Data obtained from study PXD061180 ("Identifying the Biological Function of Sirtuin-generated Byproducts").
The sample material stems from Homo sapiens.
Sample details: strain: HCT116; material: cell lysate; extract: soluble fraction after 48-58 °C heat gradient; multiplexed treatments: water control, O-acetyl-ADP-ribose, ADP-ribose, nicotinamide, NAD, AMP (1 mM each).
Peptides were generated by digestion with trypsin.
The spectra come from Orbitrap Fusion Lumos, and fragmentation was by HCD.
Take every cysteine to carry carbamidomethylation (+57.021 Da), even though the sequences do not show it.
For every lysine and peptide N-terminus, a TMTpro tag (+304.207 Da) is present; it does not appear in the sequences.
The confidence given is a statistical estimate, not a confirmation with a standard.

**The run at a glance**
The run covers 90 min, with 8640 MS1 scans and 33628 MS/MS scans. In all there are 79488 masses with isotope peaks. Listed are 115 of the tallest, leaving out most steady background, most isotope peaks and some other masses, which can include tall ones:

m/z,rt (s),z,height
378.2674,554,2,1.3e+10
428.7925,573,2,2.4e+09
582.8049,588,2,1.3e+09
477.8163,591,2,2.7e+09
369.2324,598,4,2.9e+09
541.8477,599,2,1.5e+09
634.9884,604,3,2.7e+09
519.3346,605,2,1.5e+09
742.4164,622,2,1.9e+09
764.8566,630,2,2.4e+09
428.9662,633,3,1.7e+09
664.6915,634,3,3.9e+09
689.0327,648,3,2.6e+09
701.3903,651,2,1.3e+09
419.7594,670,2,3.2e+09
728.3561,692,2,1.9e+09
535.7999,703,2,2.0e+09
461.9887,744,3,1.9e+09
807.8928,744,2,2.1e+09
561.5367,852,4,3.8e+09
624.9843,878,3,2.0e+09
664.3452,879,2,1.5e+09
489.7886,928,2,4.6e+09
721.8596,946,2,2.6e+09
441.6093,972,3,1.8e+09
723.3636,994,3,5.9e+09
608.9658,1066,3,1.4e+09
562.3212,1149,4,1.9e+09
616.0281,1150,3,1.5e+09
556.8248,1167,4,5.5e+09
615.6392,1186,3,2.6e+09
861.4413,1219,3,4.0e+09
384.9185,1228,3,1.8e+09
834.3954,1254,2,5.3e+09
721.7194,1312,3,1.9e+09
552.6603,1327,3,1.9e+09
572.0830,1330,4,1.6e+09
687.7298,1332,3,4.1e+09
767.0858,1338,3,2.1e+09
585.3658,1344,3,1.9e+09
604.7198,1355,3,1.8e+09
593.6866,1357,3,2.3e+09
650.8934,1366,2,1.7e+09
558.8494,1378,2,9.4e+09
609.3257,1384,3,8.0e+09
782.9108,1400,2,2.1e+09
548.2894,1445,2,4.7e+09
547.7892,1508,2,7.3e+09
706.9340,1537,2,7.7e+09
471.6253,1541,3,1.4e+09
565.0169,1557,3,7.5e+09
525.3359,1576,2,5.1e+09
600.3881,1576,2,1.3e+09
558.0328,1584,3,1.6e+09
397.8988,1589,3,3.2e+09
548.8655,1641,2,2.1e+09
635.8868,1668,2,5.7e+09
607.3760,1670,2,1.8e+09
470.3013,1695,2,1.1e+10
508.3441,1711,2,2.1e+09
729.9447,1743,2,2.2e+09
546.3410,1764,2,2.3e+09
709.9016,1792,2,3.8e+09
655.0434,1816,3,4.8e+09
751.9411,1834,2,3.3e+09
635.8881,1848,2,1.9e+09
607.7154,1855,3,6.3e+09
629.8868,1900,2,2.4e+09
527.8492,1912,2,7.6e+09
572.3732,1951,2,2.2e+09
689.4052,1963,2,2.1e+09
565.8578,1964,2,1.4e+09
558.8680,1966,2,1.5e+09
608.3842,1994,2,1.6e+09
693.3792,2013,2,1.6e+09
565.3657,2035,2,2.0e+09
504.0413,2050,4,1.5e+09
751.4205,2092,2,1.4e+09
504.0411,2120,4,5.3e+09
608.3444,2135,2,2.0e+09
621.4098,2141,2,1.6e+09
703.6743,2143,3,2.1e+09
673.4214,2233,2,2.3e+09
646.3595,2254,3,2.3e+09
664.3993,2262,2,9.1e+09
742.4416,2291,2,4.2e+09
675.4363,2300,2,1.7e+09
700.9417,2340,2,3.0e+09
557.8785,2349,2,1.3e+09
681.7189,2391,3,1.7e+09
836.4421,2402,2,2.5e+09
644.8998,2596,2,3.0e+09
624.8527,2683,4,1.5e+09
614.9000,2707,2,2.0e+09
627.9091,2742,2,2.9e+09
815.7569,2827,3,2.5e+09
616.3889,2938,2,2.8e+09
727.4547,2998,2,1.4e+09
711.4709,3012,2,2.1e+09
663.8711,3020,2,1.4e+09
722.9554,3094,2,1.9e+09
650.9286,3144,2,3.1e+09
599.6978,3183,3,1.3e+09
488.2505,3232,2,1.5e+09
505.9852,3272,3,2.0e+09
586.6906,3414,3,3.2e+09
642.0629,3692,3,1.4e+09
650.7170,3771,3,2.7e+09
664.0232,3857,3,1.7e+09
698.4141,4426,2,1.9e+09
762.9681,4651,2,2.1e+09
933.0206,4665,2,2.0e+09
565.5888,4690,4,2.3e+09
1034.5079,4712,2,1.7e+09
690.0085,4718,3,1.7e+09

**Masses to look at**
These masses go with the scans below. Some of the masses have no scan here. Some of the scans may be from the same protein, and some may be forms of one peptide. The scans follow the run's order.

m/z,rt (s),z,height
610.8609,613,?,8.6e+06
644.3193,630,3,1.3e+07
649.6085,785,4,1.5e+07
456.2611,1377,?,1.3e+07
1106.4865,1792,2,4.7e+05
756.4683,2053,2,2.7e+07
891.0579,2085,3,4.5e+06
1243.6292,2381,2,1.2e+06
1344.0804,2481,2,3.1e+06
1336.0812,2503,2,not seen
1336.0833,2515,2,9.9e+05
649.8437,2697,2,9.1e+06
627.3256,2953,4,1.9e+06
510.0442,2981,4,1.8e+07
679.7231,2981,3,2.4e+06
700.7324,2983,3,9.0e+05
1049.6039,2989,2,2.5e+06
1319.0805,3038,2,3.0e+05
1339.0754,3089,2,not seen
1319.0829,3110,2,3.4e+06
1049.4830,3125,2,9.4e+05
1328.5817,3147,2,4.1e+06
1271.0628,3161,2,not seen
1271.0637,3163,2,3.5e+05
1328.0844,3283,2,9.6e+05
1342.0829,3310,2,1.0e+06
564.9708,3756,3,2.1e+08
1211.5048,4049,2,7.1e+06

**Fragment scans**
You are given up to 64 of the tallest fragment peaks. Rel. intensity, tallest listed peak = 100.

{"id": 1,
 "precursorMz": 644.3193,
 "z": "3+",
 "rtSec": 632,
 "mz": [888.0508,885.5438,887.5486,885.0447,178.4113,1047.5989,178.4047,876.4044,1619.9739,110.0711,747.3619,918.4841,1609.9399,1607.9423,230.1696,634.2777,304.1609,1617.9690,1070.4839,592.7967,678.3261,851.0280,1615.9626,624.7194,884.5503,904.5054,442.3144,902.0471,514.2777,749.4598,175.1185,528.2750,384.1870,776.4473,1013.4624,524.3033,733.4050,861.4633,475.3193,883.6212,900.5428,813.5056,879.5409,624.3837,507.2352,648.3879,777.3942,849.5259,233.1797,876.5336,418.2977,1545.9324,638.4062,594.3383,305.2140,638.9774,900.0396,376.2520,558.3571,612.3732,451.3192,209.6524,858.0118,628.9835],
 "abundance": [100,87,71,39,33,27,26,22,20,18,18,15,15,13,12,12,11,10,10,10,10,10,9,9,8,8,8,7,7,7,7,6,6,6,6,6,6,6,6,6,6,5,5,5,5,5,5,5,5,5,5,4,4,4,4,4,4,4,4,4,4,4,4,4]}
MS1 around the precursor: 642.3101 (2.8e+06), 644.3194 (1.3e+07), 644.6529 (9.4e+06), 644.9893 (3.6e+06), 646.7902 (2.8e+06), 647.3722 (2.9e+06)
Call: AVT[Formyl]EQGHELSNEER
Assignment confidence: medium, 75%
Lower-ranked matches: none of these - very low, 25%
Protein: 14-3-3 protein beta/alpha (YWHAB, P31946), if the peptide is right
What each peak is: H immonium 110.0711, y1 175.1185, y2 304.1609, cleaved tag 305.2140, b1 376.2520, b2 475.3193, y8++ 507.2352, b7++ 528.2750, b8++ 592.7967, y5 634.2777, b4 733.4050, y6 747.3619, b5 861.4633, y7 876.4044, b6 918.4841, y8 1013.4624, y9 1070.4839

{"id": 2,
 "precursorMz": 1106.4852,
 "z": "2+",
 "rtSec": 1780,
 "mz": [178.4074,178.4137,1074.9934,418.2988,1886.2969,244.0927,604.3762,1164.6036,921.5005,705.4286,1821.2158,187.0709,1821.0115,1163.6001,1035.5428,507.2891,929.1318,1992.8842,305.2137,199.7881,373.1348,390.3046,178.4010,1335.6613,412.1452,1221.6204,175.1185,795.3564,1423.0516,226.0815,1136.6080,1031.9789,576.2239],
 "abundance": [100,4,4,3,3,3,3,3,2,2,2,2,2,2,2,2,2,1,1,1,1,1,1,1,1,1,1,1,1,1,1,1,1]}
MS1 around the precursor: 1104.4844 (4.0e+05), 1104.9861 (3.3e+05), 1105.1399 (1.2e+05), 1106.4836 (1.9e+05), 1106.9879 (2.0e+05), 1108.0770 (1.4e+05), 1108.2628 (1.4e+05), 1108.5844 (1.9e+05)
Call: LWTSENQGDEGDAGEGEN
Assignment confidence: fairly high, 90%
Protein: 14-3-3 protein beta/alpha (YWHAB, P31946)
What each peak is: y2-H2O 244.0927, cleaved tag 305.2137, a1 390.3046, b1 418.2988, y6 576.2239, b2 604.3762, b3 705.4286, b5 921.5005, b6 1035.5428, b7 1163.6001, b9 1335.6613

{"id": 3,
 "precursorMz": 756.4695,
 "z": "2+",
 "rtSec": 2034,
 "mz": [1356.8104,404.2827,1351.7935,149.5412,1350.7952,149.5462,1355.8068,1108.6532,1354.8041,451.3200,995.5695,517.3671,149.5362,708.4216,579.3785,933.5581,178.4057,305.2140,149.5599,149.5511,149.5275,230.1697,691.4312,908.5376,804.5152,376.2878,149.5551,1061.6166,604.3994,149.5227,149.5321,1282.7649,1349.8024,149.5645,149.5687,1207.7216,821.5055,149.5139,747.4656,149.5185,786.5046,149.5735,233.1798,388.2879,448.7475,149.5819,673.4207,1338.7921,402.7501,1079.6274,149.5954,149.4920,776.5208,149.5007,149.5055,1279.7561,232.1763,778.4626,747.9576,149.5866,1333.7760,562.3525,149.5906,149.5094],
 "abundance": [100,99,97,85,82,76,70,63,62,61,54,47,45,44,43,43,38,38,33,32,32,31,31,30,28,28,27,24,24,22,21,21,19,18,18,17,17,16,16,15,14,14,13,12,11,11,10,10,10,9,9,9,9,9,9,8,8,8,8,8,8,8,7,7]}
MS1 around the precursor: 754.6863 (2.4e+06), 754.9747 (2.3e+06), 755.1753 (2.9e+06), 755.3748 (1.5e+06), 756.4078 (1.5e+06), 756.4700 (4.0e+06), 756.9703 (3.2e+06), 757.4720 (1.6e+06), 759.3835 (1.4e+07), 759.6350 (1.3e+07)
Call: VISSIEQK
Assignment confidence: low, 55%
Lower-ranked matches: VLSSIEQK - low, 40%
Protein: 14-3-3 protein beta/alpha (YWHAB, P31946) (or a close relative)
What each peak is (best match): cleaved tag 305.2140, a1 376.2878, b1 404.2827, y1 451.3200, b2 517.3671, y2-NH3 562.3525, y2 579.3785, b3 604.3994, b4-H2O 673.4207, b4 691.4312, y3 708.4216, parent-H2O++ 747.4656, parent-NH3++ 747.9576, a5 776.5208, b5-H2O 786.5046, b5 804.5152, y4 821.5055, y5 908.5376, b6 933.5581, y6 995.5695, b7 1061.6166, y7 1108.6532

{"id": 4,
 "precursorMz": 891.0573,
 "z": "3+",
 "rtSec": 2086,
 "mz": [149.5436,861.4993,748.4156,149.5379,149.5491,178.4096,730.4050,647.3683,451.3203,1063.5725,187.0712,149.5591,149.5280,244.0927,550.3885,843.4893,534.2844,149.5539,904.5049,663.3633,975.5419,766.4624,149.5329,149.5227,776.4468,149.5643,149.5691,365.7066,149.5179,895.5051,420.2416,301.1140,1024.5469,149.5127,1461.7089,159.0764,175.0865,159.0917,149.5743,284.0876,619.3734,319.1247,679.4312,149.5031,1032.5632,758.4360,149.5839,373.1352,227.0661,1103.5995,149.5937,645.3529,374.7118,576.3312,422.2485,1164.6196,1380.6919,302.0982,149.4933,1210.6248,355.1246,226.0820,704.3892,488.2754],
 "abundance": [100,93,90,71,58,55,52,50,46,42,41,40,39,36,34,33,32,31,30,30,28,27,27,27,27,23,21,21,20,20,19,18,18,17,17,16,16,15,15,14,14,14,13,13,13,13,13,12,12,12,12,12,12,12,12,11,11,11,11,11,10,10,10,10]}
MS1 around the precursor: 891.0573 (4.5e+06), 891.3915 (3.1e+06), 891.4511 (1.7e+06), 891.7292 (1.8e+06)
Call: DNLTLW[Oxidation]TSENQGDEGDAGEGEN
Assignment confidence: low, 40%
Lower-ranked matches: none of these - low, 60%
Protein: 14-3-3 protein beta/alpha (YWHAB, P31946), if the peptide is right
What each peak is: W immonium 159.0917, y2-H2O 244.0927, y3-H2O 301.1140, y3-NH3 302.0982, y3 319.1247, int(EGDA) 373.1352, b1 420.2416, b2 534.2844, a3 619.3734, b3 647.3683, b4-H2O 730.4050, b4 748.4156, b5-H2O 843.4893, b5 861.4993, b6 1063.5725, b7 1164.6196, b9 1380.6919

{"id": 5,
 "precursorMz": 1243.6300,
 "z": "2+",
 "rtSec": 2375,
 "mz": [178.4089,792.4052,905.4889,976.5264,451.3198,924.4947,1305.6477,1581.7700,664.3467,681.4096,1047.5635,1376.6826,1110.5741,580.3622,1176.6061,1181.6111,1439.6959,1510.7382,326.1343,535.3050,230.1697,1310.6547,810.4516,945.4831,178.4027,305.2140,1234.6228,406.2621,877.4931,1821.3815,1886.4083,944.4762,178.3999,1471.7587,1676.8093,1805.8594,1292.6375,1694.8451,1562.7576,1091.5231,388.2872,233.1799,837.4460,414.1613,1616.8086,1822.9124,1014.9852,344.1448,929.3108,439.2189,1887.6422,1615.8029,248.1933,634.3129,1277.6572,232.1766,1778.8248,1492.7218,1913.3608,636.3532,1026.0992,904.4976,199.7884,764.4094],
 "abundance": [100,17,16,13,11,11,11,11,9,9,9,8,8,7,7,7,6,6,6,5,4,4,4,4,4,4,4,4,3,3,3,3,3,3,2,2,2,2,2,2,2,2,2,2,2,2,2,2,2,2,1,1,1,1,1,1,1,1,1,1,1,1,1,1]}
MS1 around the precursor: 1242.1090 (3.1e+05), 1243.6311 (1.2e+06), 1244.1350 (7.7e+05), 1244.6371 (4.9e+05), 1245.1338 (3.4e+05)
Call: TEEQIAAEEAWNETEK
Assignment confidence: high, 99%
Protein: Unconventional myosin-XVIIIa (MYO18A, Q92614)
What each peak is: cleaved tag 305.2140, b1 406.2621, y1 451.3198, b2 535.3050, y2 580.3622, a3 636.3532, b3 664.3467, y3 681.4096, a4 764.4094, b4 792.4052, y4 810.4516, a5 877.4931, b5 905.4889, y5 924.4947, b6 976.5264, b7 1047.5635, y6 1110.5741, b8 1176.6061, y7 1181.6111, parent-H2O++ 1234.6228, a9 1277.6572, y8-H2O 1292.6375, b9 1305.6477, y8 1310.6547, b10 1376.6826, y9 1439.6959, y10-H2O 1492.7218, y10 1510.7382, b11 1562.7576, y11 1581.7700, b12 1676.8093, y12 1694.8451, b13 1805.8594, y13 1822.9124

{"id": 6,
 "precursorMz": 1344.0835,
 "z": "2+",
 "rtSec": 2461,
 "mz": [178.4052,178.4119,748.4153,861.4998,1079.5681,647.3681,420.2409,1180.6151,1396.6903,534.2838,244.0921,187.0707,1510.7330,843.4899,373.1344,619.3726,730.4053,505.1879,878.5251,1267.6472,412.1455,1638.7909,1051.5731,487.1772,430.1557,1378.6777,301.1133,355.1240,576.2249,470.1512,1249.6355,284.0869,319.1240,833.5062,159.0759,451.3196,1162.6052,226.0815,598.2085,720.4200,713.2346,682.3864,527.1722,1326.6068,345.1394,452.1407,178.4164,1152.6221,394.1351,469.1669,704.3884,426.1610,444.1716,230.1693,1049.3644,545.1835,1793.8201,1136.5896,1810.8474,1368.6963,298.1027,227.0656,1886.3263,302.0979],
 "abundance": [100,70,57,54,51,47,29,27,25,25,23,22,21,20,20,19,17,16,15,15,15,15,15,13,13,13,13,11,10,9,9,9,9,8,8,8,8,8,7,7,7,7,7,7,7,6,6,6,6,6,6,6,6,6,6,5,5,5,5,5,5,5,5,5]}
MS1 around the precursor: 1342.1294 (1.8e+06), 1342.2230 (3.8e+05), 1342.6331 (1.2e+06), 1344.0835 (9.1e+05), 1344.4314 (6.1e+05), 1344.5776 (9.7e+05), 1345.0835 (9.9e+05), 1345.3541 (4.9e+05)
Relative to scan 2, this peptide measures about 475.20 Da heavier. The peaks in common include that scan's y6. Shifted by that mass: scan 2's b2 to 1079.5681 (b6 here), b3 to 1180.6151 (b7 here), b5 to 1396.6903 (b9 here), b6 to 1510.7330 (b10 here), b7 to 1638.7909 (b11 here).
Call: DNLTLW[Dioxidation]TSENQGDEGDAGEGEN
Assignment confidence: fairly high, 90%
Protein: 14-3-3 protein beta/alpha (YWHAB, P31946)
What each peak is: int(EG-CO) 159.0759, int(EG) 187.0707, y2-H2O 244.0921, y3-H2O 301.1133, y3-NH3 302.0979, y3 319.1240, int(EGDA) 373.1344, b1 420.2409, y4-H2O 430.1557, y5-H2O 487.1772, y5 505.1879, b2 534.2838, y6 576.2249, a3 619.3726, b3 647.3681, a4 720.4200, b4-H2O 730.4053, b4 748.4153, a5 833.5062, b5-H2O 843.4899, b5 861.4998, y11 1049.3644, a6 1051.5731, b6 1079.5681, a7 1152.6221, b7-H2O 1162.6052, b7 1180.6151, b8-H2O 1249.6355, b8 1267.6472, a9 1368.6963, b9-H2O 1378.6777, b9 1396.6903, b10 1510.7330, b11 1638.7909, b13-NH3 1793.8201, b13 1810.8474

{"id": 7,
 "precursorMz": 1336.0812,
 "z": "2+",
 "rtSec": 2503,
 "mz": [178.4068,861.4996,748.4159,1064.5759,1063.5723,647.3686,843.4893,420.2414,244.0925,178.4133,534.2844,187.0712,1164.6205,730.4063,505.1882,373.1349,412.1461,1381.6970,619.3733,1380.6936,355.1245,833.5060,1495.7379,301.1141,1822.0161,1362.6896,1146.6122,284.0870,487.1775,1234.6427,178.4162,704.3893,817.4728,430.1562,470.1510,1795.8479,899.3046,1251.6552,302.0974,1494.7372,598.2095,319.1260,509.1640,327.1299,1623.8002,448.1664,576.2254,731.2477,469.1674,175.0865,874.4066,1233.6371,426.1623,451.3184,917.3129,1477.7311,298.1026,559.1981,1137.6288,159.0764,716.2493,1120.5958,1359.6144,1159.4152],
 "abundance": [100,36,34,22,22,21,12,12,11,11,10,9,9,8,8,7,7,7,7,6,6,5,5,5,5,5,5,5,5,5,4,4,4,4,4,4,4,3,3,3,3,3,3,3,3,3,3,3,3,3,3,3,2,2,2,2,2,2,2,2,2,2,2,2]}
Against scan 6, the neutral mass is about 16.00 Da lighter. The peaks in common include that scan's b1, b2, b3, b4, b5, y3, y5 and y6. Shifted by that mass: that scan's b6 to 1063.5723, b7 to 1164.6205, b8 to 1251.6552, b9 to 1380.6936, b10 to 1494.7372.
Call: DNLTLW[Oxidation]TSENQGDEGDAGEGEN
Assignment confidence: fairly high, 90%
Protein: 14-3-3 protein beta/alpha (YWHAB, P31946)
What each peak is: int(EG-CO) 159.0764, int(EG) 187.0712, y2-H2O 244.0925, y3-H2O 301.1141, y3-NH3 302.0974, y3 319.1260, int(EGDA) 373.1349, b1 420.2414, y4-H2O 430.1562, y4 448.1664, y5-H2O 487.1775, y5 505.1882, b2 534.2844, y6-NH3 559.1981, y6 576.2254, a3 619.3733, b3 647.3686, b4-H2O 730.4063, y8-NH3 731.2477, b4 748.4159, a5 833.5060, b5-H2O 843.4893, b5 861.4996, b6 1063.5723, b6 iso1 1064.5759, b7-H2O 1146.6122, y12-H2O 1159.4152, b7 1164.6205, b8-H2O 1233.6371, b8 1251.6552, b9-H2O 1362.6896, b9 1380.6936, b9 iso1 1381.6970, b10 1494.7372, b10 iso1 1495.7379

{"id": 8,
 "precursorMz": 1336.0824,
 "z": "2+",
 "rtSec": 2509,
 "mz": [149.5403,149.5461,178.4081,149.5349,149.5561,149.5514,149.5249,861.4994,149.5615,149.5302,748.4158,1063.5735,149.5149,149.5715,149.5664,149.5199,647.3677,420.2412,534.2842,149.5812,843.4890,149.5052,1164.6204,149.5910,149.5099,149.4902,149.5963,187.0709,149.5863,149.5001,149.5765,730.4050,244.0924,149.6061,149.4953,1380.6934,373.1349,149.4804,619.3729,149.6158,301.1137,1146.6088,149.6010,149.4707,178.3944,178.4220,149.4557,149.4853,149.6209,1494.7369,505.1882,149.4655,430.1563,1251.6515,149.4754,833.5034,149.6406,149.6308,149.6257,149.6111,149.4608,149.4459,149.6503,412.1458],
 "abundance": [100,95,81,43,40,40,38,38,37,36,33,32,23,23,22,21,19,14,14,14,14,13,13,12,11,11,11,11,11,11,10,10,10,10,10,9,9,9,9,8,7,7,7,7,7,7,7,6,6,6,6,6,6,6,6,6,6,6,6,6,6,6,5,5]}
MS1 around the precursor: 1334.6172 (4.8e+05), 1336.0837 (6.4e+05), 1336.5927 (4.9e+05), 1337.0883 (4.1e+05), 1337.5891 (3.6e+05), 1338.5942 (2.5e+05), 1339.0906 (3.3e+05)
The same precursor as scan 7 and at about the same time. Shared peaks include scan 7's b4, b5, b6, b7, b8, b9, b10 and y5.
Call: DNLTLW[Oxidation]TSENQGDEGDAGEGEN
Assignment confidence: fairly high, 90%
Protein: 14-3-3 protein beta/alpha (YWHAB, P31946)
What each peak is: y2-H2O 244.0924, y3-H2O 301.1137, int(EGDA) 373.1349, b1 420.2412, y4-H2O 430.1563, y5 505.1882, b2 534.2842, a3 619.3729, b3 647.3677, b4-H2O 730.4050, b4 748.4158, a5 833.5034, b5-H2O 843.4890, b5 861.4994, b6 1063.5735, b7-H2O 1146.6088, b7 1164.6204, b8 1251.6515, b9 1380.6934, b10 1494.7369

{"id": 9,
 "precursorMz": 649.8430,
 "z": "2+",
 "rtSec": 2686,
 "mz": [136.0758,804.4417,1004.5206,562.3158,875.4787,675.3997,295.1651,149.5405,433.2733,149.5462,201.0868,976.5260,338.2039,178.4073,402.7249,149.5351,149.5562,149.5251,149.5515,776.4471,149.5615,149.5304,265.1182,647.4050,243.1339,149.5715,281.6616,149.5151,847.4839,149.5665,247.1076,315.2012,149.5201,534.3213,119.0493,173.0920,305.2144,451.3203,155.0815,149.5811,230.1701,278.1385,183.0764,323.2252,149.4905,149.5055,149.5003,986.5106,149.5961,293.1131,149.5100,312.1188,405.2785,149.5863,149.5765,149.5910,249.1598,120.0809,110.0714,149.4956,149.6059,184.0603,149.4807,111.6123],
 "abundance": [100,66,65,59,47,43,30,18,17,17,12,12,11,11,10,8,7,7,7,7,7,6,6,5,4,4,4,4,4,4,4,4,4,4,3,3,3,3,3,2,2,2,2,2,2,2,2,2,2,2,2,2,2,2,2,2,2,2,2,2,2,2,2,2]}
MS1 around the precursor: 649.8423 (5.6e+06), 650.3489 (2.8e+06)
Call: QELEAEYL
Assignment confidence: high, 99%
Protein: Sorting nexin-5 (SNX5, Q9Y5X3) (or a close relative)
What each peak is: Y immonium 136.0758, int(EA-CO) 173.0920, int(EA-H2O) 183.0764, int(EA) 201.0868, int(EL) 243.1339, int(EY-CO) 265.1182, int(EY) 293.1131, y2 295.1651, cleaved tag 305.2144, a1 405.2785, b1 433.2733, a2 534.3213, b2 562.3158, a3 647.4050, b3 675.3997, a4 776.4471, b4 804.4417, a5 847.4839, b5 875.4787, a6 976.5260, b6-H2O 986.5106, b6 1004.5206

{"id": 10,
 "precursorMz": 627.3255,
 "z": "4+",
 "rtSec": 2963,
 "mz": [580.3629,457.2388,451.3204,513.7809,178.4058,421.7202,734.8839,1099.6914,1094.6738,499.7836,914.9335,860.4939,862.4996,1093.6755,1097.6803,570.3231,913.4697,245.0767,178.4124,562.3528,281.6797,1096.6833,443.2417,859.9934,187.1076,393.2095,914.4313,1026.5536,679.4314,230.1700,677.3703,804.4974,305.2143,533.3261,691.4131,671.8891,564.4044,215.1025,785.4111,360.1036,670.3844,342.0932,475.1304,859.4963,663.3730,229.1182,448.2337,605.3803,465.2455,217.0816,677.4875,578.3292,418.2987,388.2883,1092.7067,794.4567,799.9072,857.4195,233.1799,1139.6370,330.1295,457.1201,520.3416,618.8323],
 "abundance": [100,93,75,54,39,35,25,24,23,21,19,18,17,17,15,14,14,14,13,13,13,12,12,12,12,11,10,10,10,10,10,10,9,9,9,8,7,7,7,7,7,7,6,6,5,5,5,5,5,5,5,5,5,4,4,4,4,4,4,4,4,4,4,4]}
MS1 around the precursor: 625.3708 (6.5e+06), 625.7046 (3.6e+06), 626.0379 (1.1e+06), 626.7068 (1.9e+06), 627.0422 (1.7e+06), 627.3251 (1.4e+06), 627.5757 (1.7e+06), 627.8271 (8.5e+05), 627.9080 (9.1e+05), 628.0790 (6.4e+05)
Call: LDHDGAILDVDEDDVEK
Assignment confidence: high, 99%
Protein: Unconventional myosin-XVIIIa (MYO18A, Q92614)
What each peak is: int(DV-CO) 187.1076, int(DV) 215.1025, int(DE-CO) 217.0816, int(LD) 229.1182, int(DE) 245.0767, y2-H2O++ 281.6797, cleaved tag 305.2143, int(DVD) 330.1295, int(DED-H2O) 342.0932, int(DED) 360.1036, b4++ 393.2095, b1 418.2987, b5++ 421.7202, b6-H2O++ 448.2337, y1 451.3204, b6++ 457.2388, int(DEDD) 475.1304, b7++ 513.7809, b2 533.3261, y2-H2O 562.3528, b8++ 570.3231, y2 580.3629, b9-H2O++ 618.8323, b3 670.3844, b10++ 677.3703, y3 679.4314, b11++ 734.8839, b4 785.4111, y4 794.4567, b6 913.4697, b14++ 914.4313, b14++ iso1 914.9335, b7 1026.5536, b8 1139.6370

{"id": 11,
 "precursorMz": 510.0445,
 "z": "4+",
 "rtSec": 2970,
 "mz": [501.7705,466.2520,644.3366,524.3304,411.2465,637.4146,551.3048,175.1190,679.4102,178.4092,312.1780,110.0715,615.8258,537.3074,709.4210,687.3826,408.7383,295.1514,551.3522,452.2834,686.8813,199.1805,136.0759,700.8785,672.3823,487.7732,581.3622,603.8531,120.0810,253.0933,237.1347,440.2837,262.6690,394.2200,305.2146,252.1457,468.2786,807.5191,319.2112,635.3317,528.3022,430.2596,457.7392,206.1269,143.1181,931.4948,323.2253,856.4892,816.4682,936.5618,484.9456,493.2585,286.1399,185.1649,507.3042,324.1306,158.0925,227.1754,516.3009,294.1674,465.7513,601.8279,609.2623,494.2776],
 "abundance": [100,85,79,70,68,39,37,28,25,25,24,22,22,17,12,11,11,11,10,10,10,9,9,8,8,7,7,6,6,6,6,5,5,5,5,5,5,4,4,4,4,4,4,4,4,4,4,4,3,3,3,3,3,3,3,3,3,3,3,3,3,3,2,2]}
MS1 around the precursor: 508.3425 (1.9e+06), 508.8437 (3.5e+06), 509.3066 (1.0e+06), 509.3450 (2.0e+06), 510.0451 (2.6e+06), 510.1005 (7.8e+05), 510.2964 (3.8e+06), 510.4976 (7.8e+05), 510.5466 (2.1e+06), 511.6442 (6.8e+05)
Call: FVQHDAVEGILIVHR
Assignment confidence: high, 99%
Protein: SHC SH2 domain-binding protein 1 (SHCBP1, Q8NEM2)
What each peak is: H immonium 110.0715, F immonium 120.0810, y1-NH3 158.0925, y1 175.1190, int(IL-CO) 199.1805, y3++ 206.1269, int(IL) 227.1754, int(VH) 237.1347, int(HD) 253.0933, y4++ 262.6690, int(DAV) 286.1399, y2-H2O 294.1674, y2-NH3 295.1514, cleaved tag 305.2146, y2 312.1780, y5++ 319.2112, int(HDA) 324.1306, y3-NH3 394.2200, b4++ 408.7383, y3 411.2465, b1 452.2834, b5-NH3++ 457.7392, b5++ 466.2520, b6-NH3++ 493.2585, b6++ 501.7705, y4-NH3 507.3042, y4 524.3304, b7++ 551.3048, b2 551.3522, b8++ 615.8258, b9-H2O++ 635.3317, y5 637.4146, b9++ 644.3366, b3 679.4102, b10++ 700.8785, y7 807.5191, b4 816.4682, b5 931.4948, y8 936.5618

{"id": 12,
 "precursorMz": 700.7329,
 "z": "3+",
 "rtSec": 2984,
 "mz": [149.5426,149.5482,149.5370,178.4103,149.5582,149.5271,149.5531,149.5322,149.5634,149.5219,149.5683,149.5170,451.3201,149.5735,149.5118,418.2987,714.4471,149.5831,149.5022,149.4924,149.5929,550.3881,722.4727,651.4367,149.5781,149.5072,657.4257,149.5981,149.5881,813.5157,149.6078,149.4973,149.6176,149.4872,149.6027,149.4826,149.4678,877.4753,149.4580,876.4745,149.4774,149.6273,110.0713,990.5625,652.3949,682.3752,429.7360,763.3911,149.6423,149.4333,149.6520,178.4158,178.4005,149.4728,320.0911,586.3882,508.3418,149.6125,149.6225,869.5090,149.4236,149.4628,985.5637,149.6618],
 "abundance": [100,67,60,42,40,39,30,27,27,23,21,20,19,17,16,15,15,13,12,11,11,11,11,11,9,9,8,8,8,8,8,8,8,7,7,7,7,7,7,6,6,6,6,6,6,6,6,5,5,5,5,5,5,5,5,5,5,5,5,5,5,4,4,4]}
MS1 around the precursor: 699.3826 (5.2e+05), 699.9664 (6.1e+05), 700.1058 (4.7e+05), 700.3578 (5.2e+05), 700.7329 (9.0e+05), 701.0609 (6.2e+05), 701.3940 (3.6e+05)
Call: QDQSIILLGSSGSGK at M+2
Assignment confidence: very low, 20%
Lower-ranked matches: Q[Deamidated]DQSIILLGSSGSGK at M+1 - very low, 5%; none of these - medium, 75%
Protein: Unconventional myosin-XVIIIa (MYO18A, Q92614), if the peptide is right
What each peak is (best match): y1 451.3201, y2 508.3418, y4 652.3949, b4 763.3911, b5 876.4745, b5 iso1 877.4753

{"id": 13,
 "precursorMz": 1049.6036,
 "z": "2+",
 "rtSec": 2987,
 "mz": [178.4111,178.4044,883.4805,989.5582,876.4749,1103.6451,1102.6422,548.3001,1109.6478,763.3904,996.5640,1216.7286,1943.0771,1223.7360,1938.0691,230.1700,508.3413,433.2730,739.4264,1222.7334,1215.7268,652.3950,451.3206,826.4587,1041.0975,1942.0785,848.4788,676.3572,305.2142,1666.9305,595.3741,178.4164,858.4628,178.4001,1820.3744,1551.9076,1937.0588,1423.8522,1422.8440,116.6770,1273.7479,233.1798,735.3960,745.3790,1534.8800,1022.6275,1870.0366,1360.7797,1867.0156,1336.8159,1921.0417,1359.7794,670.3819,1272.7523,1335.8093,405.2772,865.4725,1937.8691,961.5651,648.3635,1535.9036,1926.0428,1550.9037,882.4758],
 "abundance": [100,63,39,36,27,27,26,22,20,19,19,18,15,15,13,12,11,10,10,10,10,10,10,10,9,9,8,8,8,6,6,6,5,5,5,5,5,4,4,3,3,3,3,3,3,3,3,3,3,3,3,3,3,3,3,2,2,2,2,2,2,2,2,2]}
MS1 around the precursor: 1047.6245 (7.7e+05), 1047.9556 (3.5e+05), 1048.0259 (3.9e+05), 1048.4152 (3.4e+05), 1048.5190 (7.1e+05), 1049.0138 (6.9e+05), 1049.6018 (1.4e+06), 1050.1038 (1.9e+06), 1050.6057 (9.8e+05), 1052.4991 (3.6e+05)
Call: QDQSIILLGSSGSGK
Assignment confidence: high, 99%
Protein: Unconventional myosin-XVIIIa (MYO18A, Q92614)
What each peak is: cleaved tag 305.2142, a1 405.2772, b1 433.2730, y1 451.3206, y2 508.3413, b2 548.3001, y3 595.3741, a3 648.3635, y4 652.3950, b3 676.3572, a4 735.3960, y5 739.4264, b4-H2O 745.3790, b4 763.3904, y6 826.4587, a5 848.4788, b5-H2O 858.4628, y7-H2O 865.4725, b5 876.4749, y7 883.4805, a6 961.5651, b6 989.5582, y8 996.5640, parent-NH3++ 1041.0975, b7 1102.6422, b7 iso1 1103.6451, y9 1109.6478, b8 1215.7268, y10 1222.7334, y10 iso1 1223.7360, b9 1272.7523, b9 iso1 1273.7479, y11 1335.8093, y11 iso1 1336.8159, b10 1359.7794, b10 iso1 1360.7797, y12 1422.8440, y12 iso1 1423.8522, y13 1550.9037

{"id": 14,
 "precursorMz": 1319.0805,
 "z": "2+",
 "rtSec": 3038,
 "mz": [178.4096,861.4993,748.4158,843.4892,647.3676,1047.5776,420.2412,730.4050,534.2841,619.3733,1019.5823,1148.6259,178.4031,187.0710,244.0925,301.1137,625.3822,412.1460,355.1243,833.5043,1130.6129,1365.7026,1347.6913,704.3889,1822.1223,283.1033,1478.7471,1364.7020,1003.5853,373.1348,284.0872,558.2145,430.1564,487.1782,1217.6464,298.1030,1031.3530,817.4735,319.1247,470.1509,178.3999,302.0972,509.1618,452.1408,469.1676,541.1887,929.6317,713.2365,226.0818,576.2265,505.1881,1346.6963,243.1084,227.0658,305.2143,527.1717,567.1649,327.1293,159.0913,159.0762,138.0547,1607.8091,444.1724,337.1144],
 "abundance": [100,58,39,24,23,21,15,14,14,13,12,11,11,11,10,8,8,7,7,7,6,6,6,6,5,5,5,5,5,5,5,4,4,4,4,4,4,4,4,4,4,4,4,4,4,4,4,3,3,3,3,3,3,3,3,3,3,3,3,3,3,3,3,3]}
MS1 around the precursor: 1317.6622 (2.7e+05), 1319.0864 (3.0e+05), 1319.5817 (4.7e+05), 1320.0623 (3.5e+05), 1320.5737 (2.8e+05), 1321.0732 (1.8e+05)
Call: not identified

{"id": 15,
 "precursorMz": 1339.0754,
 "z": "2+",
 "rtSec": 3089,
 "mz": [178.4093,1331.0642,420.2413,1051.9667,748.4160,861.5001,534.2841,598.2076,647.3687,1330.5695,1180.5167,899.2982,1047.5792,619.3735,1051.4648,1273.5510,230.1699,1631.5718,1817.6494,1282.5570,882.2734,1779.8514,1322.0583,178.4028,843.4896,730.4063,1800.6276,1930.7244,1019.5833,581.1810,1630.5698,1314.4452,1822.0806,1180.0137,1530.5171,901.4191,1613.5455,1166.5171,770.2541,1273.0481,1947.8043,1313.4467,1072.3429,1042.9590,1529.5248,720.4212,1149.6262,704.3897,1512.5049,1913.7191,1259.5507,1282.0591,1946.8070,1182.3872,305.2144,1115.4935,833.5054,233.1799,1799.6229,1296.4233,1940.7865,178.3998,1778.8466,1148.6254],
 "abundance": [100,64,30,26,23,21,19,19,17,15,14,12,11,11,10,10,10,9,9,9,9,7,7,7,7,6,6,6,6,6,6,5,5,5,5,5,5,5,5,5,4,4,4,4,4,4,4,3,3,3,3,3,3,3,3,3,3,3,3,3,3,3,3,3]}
Relative to scan 8, the neutral mass is about 5.99 Da heavier. The peaks in common include scan 8's b1, b2, b3, b4 and b5.
Call: DNLTLWTSENQGDEGDAGEGEN with a sodium ion in place of a proton (+21.982 Da); the site is not settled
Assignment confidence: fairly high, 90%
Protein: 14-3-3 protein beta/alpha (YWHAB, P31946)
What each peak is: cleaved tag 305.2144, b1 420.2413, b2 534.2841, y6-NH3 581.1810, y6 598.2076, a3 619.3735, b3 647.3687, a4 720.4212, b4-H2O 730.4063, b4 748.4160, y8 770.2541, a5 833.5054, b5-H2O 843.4896, b5 861.5001, y9-NH3 882.2734, y9 899.2982, a6 1019.5833, b6 1047.5792, b7 1148.6254, b7 iso1 1149.6262, y12-NH3 1182.3872, y13-NH3 1296.4233, y13 1313.4467, y13 iso1 1314.4452, parent-NH3++ 1330.5695, y15-NH3 1512.5049, y15 1529.5248, y15 iso1 1530.5171, y16-NH3 1613.5455, y16 1630.5698, y16 iso1 1631.5718, b13 1778.8466, y17-NH3 1799.6229

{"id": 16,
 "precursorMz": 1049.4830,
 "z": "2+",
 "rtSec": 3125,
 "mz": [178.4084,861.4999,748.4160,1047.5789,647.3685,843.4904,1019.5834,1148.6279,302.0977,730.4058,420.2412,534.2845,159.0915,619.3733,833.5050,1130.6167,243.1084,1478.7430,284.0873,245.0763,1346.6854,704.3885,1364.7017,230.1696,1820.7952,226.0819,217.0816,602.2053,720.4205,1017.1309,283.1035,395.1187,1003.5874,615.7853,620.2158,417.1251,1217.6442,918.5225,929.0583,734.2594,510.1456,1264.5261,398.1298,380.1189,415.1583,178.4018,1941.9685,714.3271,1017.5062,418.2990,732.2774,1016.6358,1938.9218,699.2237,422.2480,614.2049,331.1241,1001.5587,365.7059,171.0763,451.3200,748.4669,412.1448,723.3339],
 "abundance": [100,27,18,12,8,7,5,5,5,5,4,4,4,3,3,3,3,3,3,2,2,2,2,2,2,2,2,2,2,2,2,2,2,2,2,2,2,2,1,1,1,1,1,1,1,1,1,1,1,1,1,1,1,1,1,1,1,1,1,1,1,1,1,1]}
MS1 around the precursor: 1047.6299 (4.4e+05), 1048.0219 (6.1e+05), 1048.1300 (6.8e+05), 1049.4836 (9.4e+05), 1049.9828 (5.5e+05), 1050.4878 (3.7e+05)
Against scan 7, this peptide measures about 573.20 Da lighter. The peaks in common include scan 7's b1, b2, b3, b4 and b5.
Call: DNLTLWTSENQGDEGD
Assignment confidence: high, 99%
Protein: 14-3-3 protein beta/alpha (YWHAB, P31946)
What each peak is: W immonium 159.0915, int(SE) 217.0816, int(NQ) 243.1084, int(DE) 245.0763, y3-H2O 302.0977, int(SEN) 331.1241, int(NQGD) 415.1583, y4-H2O 417.1251, b1 420.2412, b2 534.2845, y6-H2O 602.2053, a3 619.3733, y6 620.2158, b3 647.3685, a4 720.4205, b4-H2O 730.4058, y7 734.2594, b4 748.4160, a5 833.5050, b5-H2O 843.4904, b5 861.4999, a6 1019.5834, b6 1047.5789, b7-H2O 1130.6167, b7 1148.6279, b8-H2O 1217.6442, b9-H2O 1346.6854, b9 1364.7017, b10 1478.7430

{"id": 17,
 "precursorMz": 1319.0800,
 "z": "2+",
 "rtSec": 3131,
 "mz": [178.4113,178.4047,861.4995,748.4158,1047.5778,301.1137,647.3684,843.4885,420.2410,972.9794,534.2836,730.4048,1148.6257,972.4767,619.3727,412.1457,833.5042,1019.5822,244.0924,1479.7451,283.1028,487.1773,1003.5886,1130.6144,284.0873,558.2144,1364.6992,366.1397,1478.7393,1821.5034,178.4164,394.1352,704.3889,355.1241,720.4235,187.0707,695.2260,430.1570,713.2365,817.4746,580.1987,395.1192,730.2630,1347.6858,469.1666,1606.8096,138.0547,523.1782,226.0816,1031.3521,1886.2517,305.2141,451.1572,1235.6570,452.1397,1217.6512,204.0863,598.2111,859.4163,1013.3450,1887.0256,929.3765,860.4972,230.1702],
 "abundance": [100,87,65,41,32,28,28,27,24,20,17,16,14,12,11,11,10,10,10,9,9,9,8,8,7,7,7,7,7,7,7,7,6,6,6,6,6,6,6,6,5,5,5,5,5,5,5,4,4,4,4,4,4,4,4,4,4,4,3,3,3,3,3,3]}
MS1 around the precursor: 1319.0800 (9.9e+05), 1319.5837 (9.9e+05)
Against scan 7, this peptide measures about 34.00 Da lighter. Recurring here: scan 7's b1, b2, b3, b4 and b5.
Call: DNLTLWTSENQGDEGDAGEGE[Dehydrated]N
Assignment confidence: fairly high, 90%
Protein: 14-3-3 protein beta/alpha (YWHAB, P31946)
What each peak is: int(EG) 187.0707, y2-H2O 226.0816, y2 244.0924, y3-H2O 283.1028, y3-NH3 284.0873, y3 301.1137, cleaved tag 305.2141, int(GEGE[Dehydrated]) 355.1241, y4-H2O 412.1457, b1 420.2410, y4 430.1570, y5-H2O 469.1666, y5 487.1773, b2 534.2836, y6 558.2144, a3 619.3727, b3 647.3684, y8-NH3 713.2365, a4 720.4235, y8 730.2630, b4-H2O 730.4048, b4 748.4158, a5 833.5042, b5-H2O 843.4885, b5 861.4995, y11-H2O 1013.3450, a6 1019.5822, y11 1031.3521, b6 1047.5778, b7-H2O 1130.6144, b7 1148.6257, b8-H2O 1217.6512, b8 1235.6570, b9 1364.6992, b10 1478.7393, b10 iso1 1479.7451, b11 1606.8096

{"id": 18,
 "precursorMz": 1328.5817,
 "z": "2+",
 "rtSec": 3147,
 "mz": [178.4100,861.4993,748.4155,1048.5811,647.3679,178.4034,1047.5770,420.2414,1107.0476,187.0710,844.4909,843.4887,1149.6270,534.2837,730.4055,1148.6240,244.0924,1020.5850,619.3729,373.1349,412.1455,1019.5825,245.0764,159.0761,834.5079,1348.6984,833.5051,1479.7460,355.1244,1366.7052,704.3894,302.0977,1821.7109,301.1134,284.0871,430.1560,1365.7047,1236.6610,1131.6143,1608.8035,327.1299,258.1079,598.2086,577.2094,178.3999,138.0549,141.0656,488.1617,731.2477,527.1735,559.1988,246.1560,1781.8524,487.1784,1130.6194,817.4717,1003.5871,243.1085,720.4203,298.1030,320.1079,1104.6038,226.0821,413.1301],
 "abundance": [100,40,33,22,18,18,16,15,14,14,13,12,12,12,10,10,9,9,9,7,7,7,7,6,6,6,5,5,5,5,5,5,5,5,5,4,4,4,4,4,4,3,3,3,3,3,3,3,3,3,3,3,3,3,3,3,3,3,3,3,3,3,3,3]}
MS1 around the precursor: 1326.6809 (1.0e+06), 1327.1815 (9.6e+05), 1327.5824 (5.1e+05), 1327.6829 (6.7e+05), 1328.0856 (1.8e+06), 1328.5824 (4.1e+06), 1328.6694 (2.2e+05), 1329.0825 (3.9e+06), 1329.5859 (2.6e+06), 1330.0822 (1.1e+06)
Against scan 7, this peptide measures about 15.00 Da lighter. The peaks in common include scan 7's b1, b2, b3, b4 and b5.
Call: DNLTLWTSEN[Deamidated]QGDEGDAGEGEN
Assignment confidence: low, 50%
Lower-ranked matches: DNLTLWTSENQGDEGDAGEGEN at M+1 - very low, 10%; none of these - low, 40%
Protein: 14-3-3 protein beta/alpha (YWHAB, P31946), if the peptide is right
What each peak is (best match): int(EG-CO) 159.0761, int(EG) 187.0710, y2-H2O 244.0924, y2-NH3 245.0764, int(AGE) 258.1079, y3-H2O 301.1134, y3-NH3 302.0977, int(EN[Deamidated]Q-H2O) 355.1244, int(EN[Deamidated]Q) 373.1349, b1 420.2414, y4-H2O 430.1560, y5-H2O 487.1784, y5-NH3 488.1617, b2 534.2837, y6-NH3 559.1988, a3 619.3729, b3 647.3679, a4 720.4203, b4-H2O 730.4055, y8-NH3 731.2477, b4 748.4155, a5 833.5051, b5-H2O 843.4887, b5-H2O iso1 844.4909, b5 861.4993, a6 1019.5825, b6 1047.5770, b7-H2O 1130.6194, b7-H2O iso1 1131.6143, b7 1148.6240, b7 iso1 1149.6270

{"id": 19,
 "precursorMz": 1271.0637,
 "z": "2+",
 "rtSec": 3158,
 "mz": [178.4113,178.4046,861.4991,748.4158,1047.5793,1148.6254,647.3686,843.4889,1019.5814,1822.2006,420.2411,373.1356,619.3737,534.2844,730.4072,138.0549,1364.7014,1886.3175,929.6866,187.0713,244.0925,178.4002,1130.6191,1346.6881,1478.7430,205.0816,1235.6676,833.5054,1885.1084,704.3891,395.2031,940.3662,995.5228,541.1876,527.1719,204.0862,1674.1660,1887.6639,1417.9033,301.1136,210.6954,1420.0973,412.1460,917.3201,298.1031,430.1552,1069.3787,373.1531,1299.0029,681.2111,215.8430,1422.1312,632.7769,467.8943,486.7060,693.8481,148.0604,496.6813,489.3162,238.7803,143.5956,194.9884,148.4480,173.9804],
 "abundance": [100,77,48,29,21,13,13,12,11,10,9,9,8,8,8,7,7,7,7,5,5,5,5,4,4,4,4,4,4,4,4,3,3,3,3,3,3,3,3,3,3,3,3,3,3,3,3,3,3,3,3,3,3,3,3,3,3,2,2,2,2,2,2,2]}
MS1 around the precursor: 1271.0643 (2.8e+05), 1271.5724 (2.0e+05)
Relative to scan 16, this peptide measures about 443.16 Da heavier. Recurring here: that scan's b2, b3, b4, b5, b6, b7, b9 and b10.
Call: DNLTLWTSENQGDEGDAGEGE
Assignment confidence: high, 99%
Protein: 14-3-3 protein beta/alpha (YWHAB, P31946)
What each peak is: y1 148.0604, y2-H2O 187.0713, y2 205.0816, int(GDA) 244.0925, int(QGD) 301.1136, y4-H2O 373.1356, b1 420.2411, int(QGDE) 430.1552, b2 534.2844, a3 619.3737, b3 647.3686, b4-H2O 730.4072, b4 748.4158, a5 833.5054, b5-H2O 843.4889, b5 861.4991, y10-H2O 917.3201, a6 1019.5814, b6 1047.5793, b7-H2O 1130.6191, b7 1148.6254, b8 1235.6676, b9-H2O 1346.6881, b9 1364.7014, b10 1478.7430

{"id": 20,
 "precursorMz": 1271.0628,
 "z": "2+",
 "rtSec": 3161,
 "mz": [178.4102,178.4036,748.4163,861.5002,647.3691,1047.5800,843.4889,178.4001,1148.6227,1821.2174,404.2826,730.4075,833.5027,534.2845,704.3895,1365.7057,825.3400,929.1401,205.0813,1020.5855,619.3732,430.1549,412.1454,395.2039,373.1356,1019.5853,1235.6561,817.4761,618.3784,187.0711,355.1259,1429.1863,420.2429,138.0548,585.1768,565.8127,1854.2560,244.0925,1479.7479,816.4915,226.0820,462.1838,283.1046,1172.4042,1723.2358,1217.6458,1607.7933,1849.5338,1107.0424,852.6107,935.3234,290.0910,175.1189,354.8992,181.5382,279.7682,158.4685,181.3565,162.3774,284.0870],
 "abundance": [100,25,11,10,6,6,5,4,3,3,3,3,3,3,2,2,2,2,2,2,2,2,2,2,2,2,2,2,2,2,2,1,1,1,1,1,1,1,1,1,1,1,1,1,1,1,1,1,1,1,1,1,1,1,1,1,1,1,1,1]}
Same precursor as scan 19 and at about the same time. Shared peaks include scan 19's b2, b3, b4, b5, b6, b7, b8 and y2.
Call: DNLTLWTSENQGDEGDAGEGE
Assignment confidence: high, 99%
Protein: 14-3-3 protein beta/alpha (YWHAB, P31946)
What each peak is: y2-H2O 187.0711, y2 205.0813, int(GDA) 244.0925, y4-H2O 373.1356, b1 420.2429, int(QGDE) 430.1549, y5 462.1838, b2 534.2845, a3 619.3732, b3 647.3691, b4-H2O 730.4075, b4 748.4163, a5 833.5027, b5-H2O 843.4889, b5 861.5002, y10 935.3234, a6 1019.5853, b6 1047.5800, b7 1148.6227, b8-H2O 1217.6458, b8 1235.6561

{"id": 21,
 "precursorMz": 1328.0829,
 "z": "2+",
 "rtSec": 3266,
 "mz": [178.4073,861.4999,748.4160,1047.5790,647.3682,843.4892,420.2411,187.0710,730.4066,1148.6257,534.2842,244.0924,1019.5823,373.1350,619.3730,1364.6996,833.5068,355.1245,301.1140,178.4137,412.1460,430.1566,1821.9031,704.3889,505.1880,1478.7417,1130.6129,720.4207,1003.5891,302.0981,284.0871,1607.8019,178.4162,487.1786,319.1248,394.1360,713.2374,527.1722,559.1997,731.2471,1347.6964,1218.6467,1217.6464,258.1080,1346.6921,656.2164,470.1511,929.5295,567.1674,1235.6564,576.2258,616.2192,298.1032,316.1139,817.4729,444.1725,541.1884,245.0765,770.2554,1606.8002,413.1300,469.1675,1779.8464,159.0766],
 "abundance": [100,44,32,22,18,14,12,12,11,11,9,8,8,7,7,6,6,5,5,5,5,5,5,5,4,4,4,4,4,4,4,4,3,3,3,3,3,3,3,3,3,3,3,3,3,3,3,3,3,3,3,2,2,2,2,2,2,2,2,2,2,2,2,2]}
Compared with scan 7, the neutral mass is about 16.00 Da lighter. The peaks in common include that scan's b1, b2, b3, b4, b5, y3, y5 and y6. Shifted by that mass: that scan's b6 to 1047.5790, b7 to 1148.6257, b8 to 1235.6564, b9 to 1364.6996, b10 to 1478.7417.
Call: DNLTLWTSENQGDEGDAGEGEN
Assignment confidence: high, 99%
Protein: 14-3-3 protein beta/alpha (YWHAB, P31946)
What each peak is: int(EG-CO) 159.0766, int(EG) 187.0710, y2-H2O 244.0924, y2-NH3 245.0765, int(AGE) 258.1080, int(EGE-H2O) 298.1032, y3-H2O 301.1140, y3-NH3 302.0981, int(EGE) 316.1139, y3 319.1248, int(EGDA) 373.1350, b1 420.2411, y4-H2O 430.1566, y5-H2O 487.1786, y5 505.1880, b2 534.2842, y6-NH3 559.1997, y6 576.2258, a3 619.3730, b3 647.3682, a4 720.4207, b4-H2O 730.4066, y8-NH3 731.2471, b4 748.4160, a5 833.5068, b5-H2O 843.4892, b5 861.4999, a6 1019.5823, b6 1047.5790, b7-H2O 1130.6129, b7 1148.6257, b8-H2O 1217.6464, b8-H2O iso1 1218.6467, b8 1235.6564, b9-H2O 1346.6921, b9-H2O iso1 1347.6964, b9 1364.6996, b10 1478.7417, b11 1606.8002, b11 iso1 1607.8019

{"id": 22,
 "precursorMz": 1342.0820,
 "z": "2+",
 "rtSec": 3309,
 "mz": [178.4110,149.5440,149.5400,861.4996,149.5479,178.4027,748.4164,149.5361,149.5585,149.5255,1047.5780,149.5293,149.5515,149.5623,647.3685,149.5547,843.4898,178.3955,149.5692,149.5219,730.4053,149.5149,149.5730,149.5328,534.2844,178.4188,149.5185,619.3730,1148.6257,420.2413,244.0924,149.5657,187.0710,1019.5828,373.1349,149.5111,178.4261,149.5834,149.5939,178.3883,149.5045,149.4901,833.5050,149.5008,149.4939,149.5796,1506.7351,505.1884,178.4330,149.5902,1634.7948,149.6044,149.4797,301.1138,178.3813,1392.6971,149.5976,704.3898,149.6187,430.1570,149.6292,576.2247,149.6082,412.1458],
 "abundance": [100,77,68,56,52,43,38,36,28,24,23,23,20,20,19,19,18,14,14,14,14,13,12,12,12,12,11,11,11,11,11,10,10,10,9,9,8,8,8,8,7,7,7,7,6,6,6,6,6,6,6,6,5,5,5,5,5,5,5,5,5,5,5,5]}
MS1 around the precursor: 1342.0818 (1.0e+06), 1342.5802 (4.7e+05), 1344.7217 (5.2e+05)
Against scan 21, the neutral mass is about 28.00 Da heavier. The peaks in common include that scan's b2, b3, b4, b5, b6, b7, y5 and y6. Shifted by that mass: that scan's b9 to 1392.6971, b10 to 1506.7351, b11 to 1634.7948.
Call: DNLTLWTS[Formyl]ENQGDEGDAGEGEN
Assignment confidence: fairly high, 85%
Lower-ranked matches: none of these - very low, 15%
Protein: 14-3-3 protein beta/alpha (YWHAB, P31946)
What each peak is: y2-H2O 244.0924, y3-H2O 301.1138, int(EGDA) 373.1349, b1 420.2413, y4-H2O 430.1570, y5 505.1884, b2 534.2844, y6 576.2247, a3 619.3730, b3 647.3685, b4-H2O 730.4053, b4 748.4164, a5 833.5050, b5-H2O 843.4898, b5 861.4996, a6 1019.5828, b6 1047.5780, b7 1148.6257, b9 1392.6971, b10 1506.7351, b11 1634.7948

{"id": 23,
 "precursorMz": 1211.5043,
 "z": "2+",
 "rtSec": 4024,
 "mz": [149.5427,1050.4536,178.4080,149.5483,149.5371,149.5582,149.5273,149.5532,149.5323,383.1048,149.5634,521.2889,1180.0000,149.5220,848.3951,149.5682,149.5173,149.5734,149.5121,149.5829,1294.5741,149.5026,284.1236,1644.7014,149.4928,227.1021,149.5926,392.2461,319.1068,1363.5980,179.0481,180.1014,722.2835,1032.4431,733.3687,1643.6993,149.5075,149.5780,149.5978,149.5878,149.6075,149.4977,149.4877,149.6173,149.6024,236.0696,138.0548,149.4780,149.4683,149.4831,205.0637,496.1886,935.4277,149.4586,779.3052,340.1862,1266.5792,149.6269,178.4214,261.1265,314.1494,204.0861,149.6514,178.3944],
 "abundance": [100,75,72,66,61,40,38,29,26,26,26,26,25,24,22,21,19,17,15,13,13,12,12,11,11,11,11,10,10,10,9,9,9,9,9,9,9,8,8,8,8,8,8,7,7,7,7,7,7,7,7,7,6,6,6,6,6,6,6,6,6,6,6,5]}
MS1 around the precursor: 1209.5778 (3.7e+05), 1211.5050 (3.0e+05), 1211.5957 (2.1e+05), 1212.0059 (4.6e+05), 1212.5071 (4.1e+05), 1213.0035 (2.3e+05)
Call: unassigned

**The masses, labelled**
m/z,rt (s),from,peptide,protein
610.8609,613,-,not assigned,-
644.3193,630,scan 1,AVT[Formyl]EQGHELSNEER (uncertain),"YWHAB, if the peptide is right"
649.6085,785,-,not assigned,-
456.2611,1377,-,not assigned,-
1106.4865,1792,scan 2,LWTSENQGDEGDAGEGEN,YWHAB
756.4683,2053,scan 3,VISSIEQK (I or L uncertain),YWHAB (or a close relative)
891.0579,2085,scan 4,DNLTLW[Oxidation]TSENQGDEGDAGEGEN (only a guess),"YWHAB, if the peptide is right"
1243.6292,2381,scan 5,TEEQIAAEEAWNETEK,MYO18A
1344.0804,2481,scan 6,DNLTLW[Dioxidation]TSENQGDEGDAGEGEN,YWHAB
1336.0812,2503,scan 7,DNLTLW[Oxidation]TSENQGDEGDAGEGEN,YWHAB
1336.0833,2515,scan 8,DNLTLW[Oxidation]TSENQGDEGDAGEGEN,YWHAB
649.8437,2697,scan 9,QELEAEYL,SNX5 (or a close relative)
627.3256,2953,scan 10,LDHDGAILDVDEDDVEK,MYO18A
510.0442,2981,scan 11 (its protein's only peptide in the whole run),FVQHDAVEGILIVHR,SHCBP1 (rests on one peptide)
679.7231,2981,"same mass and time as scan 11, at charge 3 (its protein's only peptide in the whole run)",FVQHDAVEGILIVHR,SHCBP1 (rests on one peptide)
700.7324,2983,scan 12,QDQSIILLGSSGSGK at M+2 (only a guess),"MYO18A, if the peptide is right"
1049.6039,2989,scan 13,QDQSIILLGSSGSGK,MYO18A
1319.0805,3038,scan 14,not assigned,-
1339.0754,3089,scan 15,DNLTLWTSENQGDEGDAGEGEN + a sodium ion in place of a proton (+21.982 Da) (site open),YWHAB
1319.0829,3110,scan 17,DNLTLWTSENQGDEGDAGEGE[Dehydrated]N,YWHAB
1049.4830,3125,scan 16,DNLTLWTSENQGDEGD,YWHAB
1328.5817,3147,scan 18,DNLTLWTSEN[Deamidated]QGDEGDAGEGEN (uncertain),"YWHAB, if the peptide is right"
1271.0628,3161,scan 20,DNLTLWTSENQGDEGDAGEGE,YWHAB
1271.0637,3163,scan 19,DNLTLWTSENQGDEGDAGEGE,YWHAB
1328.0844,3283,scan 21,DNLTLWTSENQGDEGDAGEGEN,YWHAB
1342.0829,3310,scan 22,DNLTLWTS[Formyl]ENQGDEGDAGEGEN,YWHAB
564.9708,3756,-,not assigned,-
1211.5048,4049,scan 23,not assigned,-

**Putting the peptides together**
- Scans 2, 3, 6, 7, 8, 15, 16, 17, 19, 20, 21 and 22: 5 peptides of 14-3-3 protein beta/alpha (YWHAB, P31946). These scans cover residues 63-70 and 225-246 of its 246 residues. 1 of the peptides could also come from a close relative. Scans 1, 4 and 18 may belong here too.
- Scans 5, 10 and 13: 3 peptides of Unconventional myosin-XVIIIa (MYO18A, Q92614). These scans cover residues 336-351, 382-398 and 490-504 of its 2054 residues. Scan 12 may belong here too.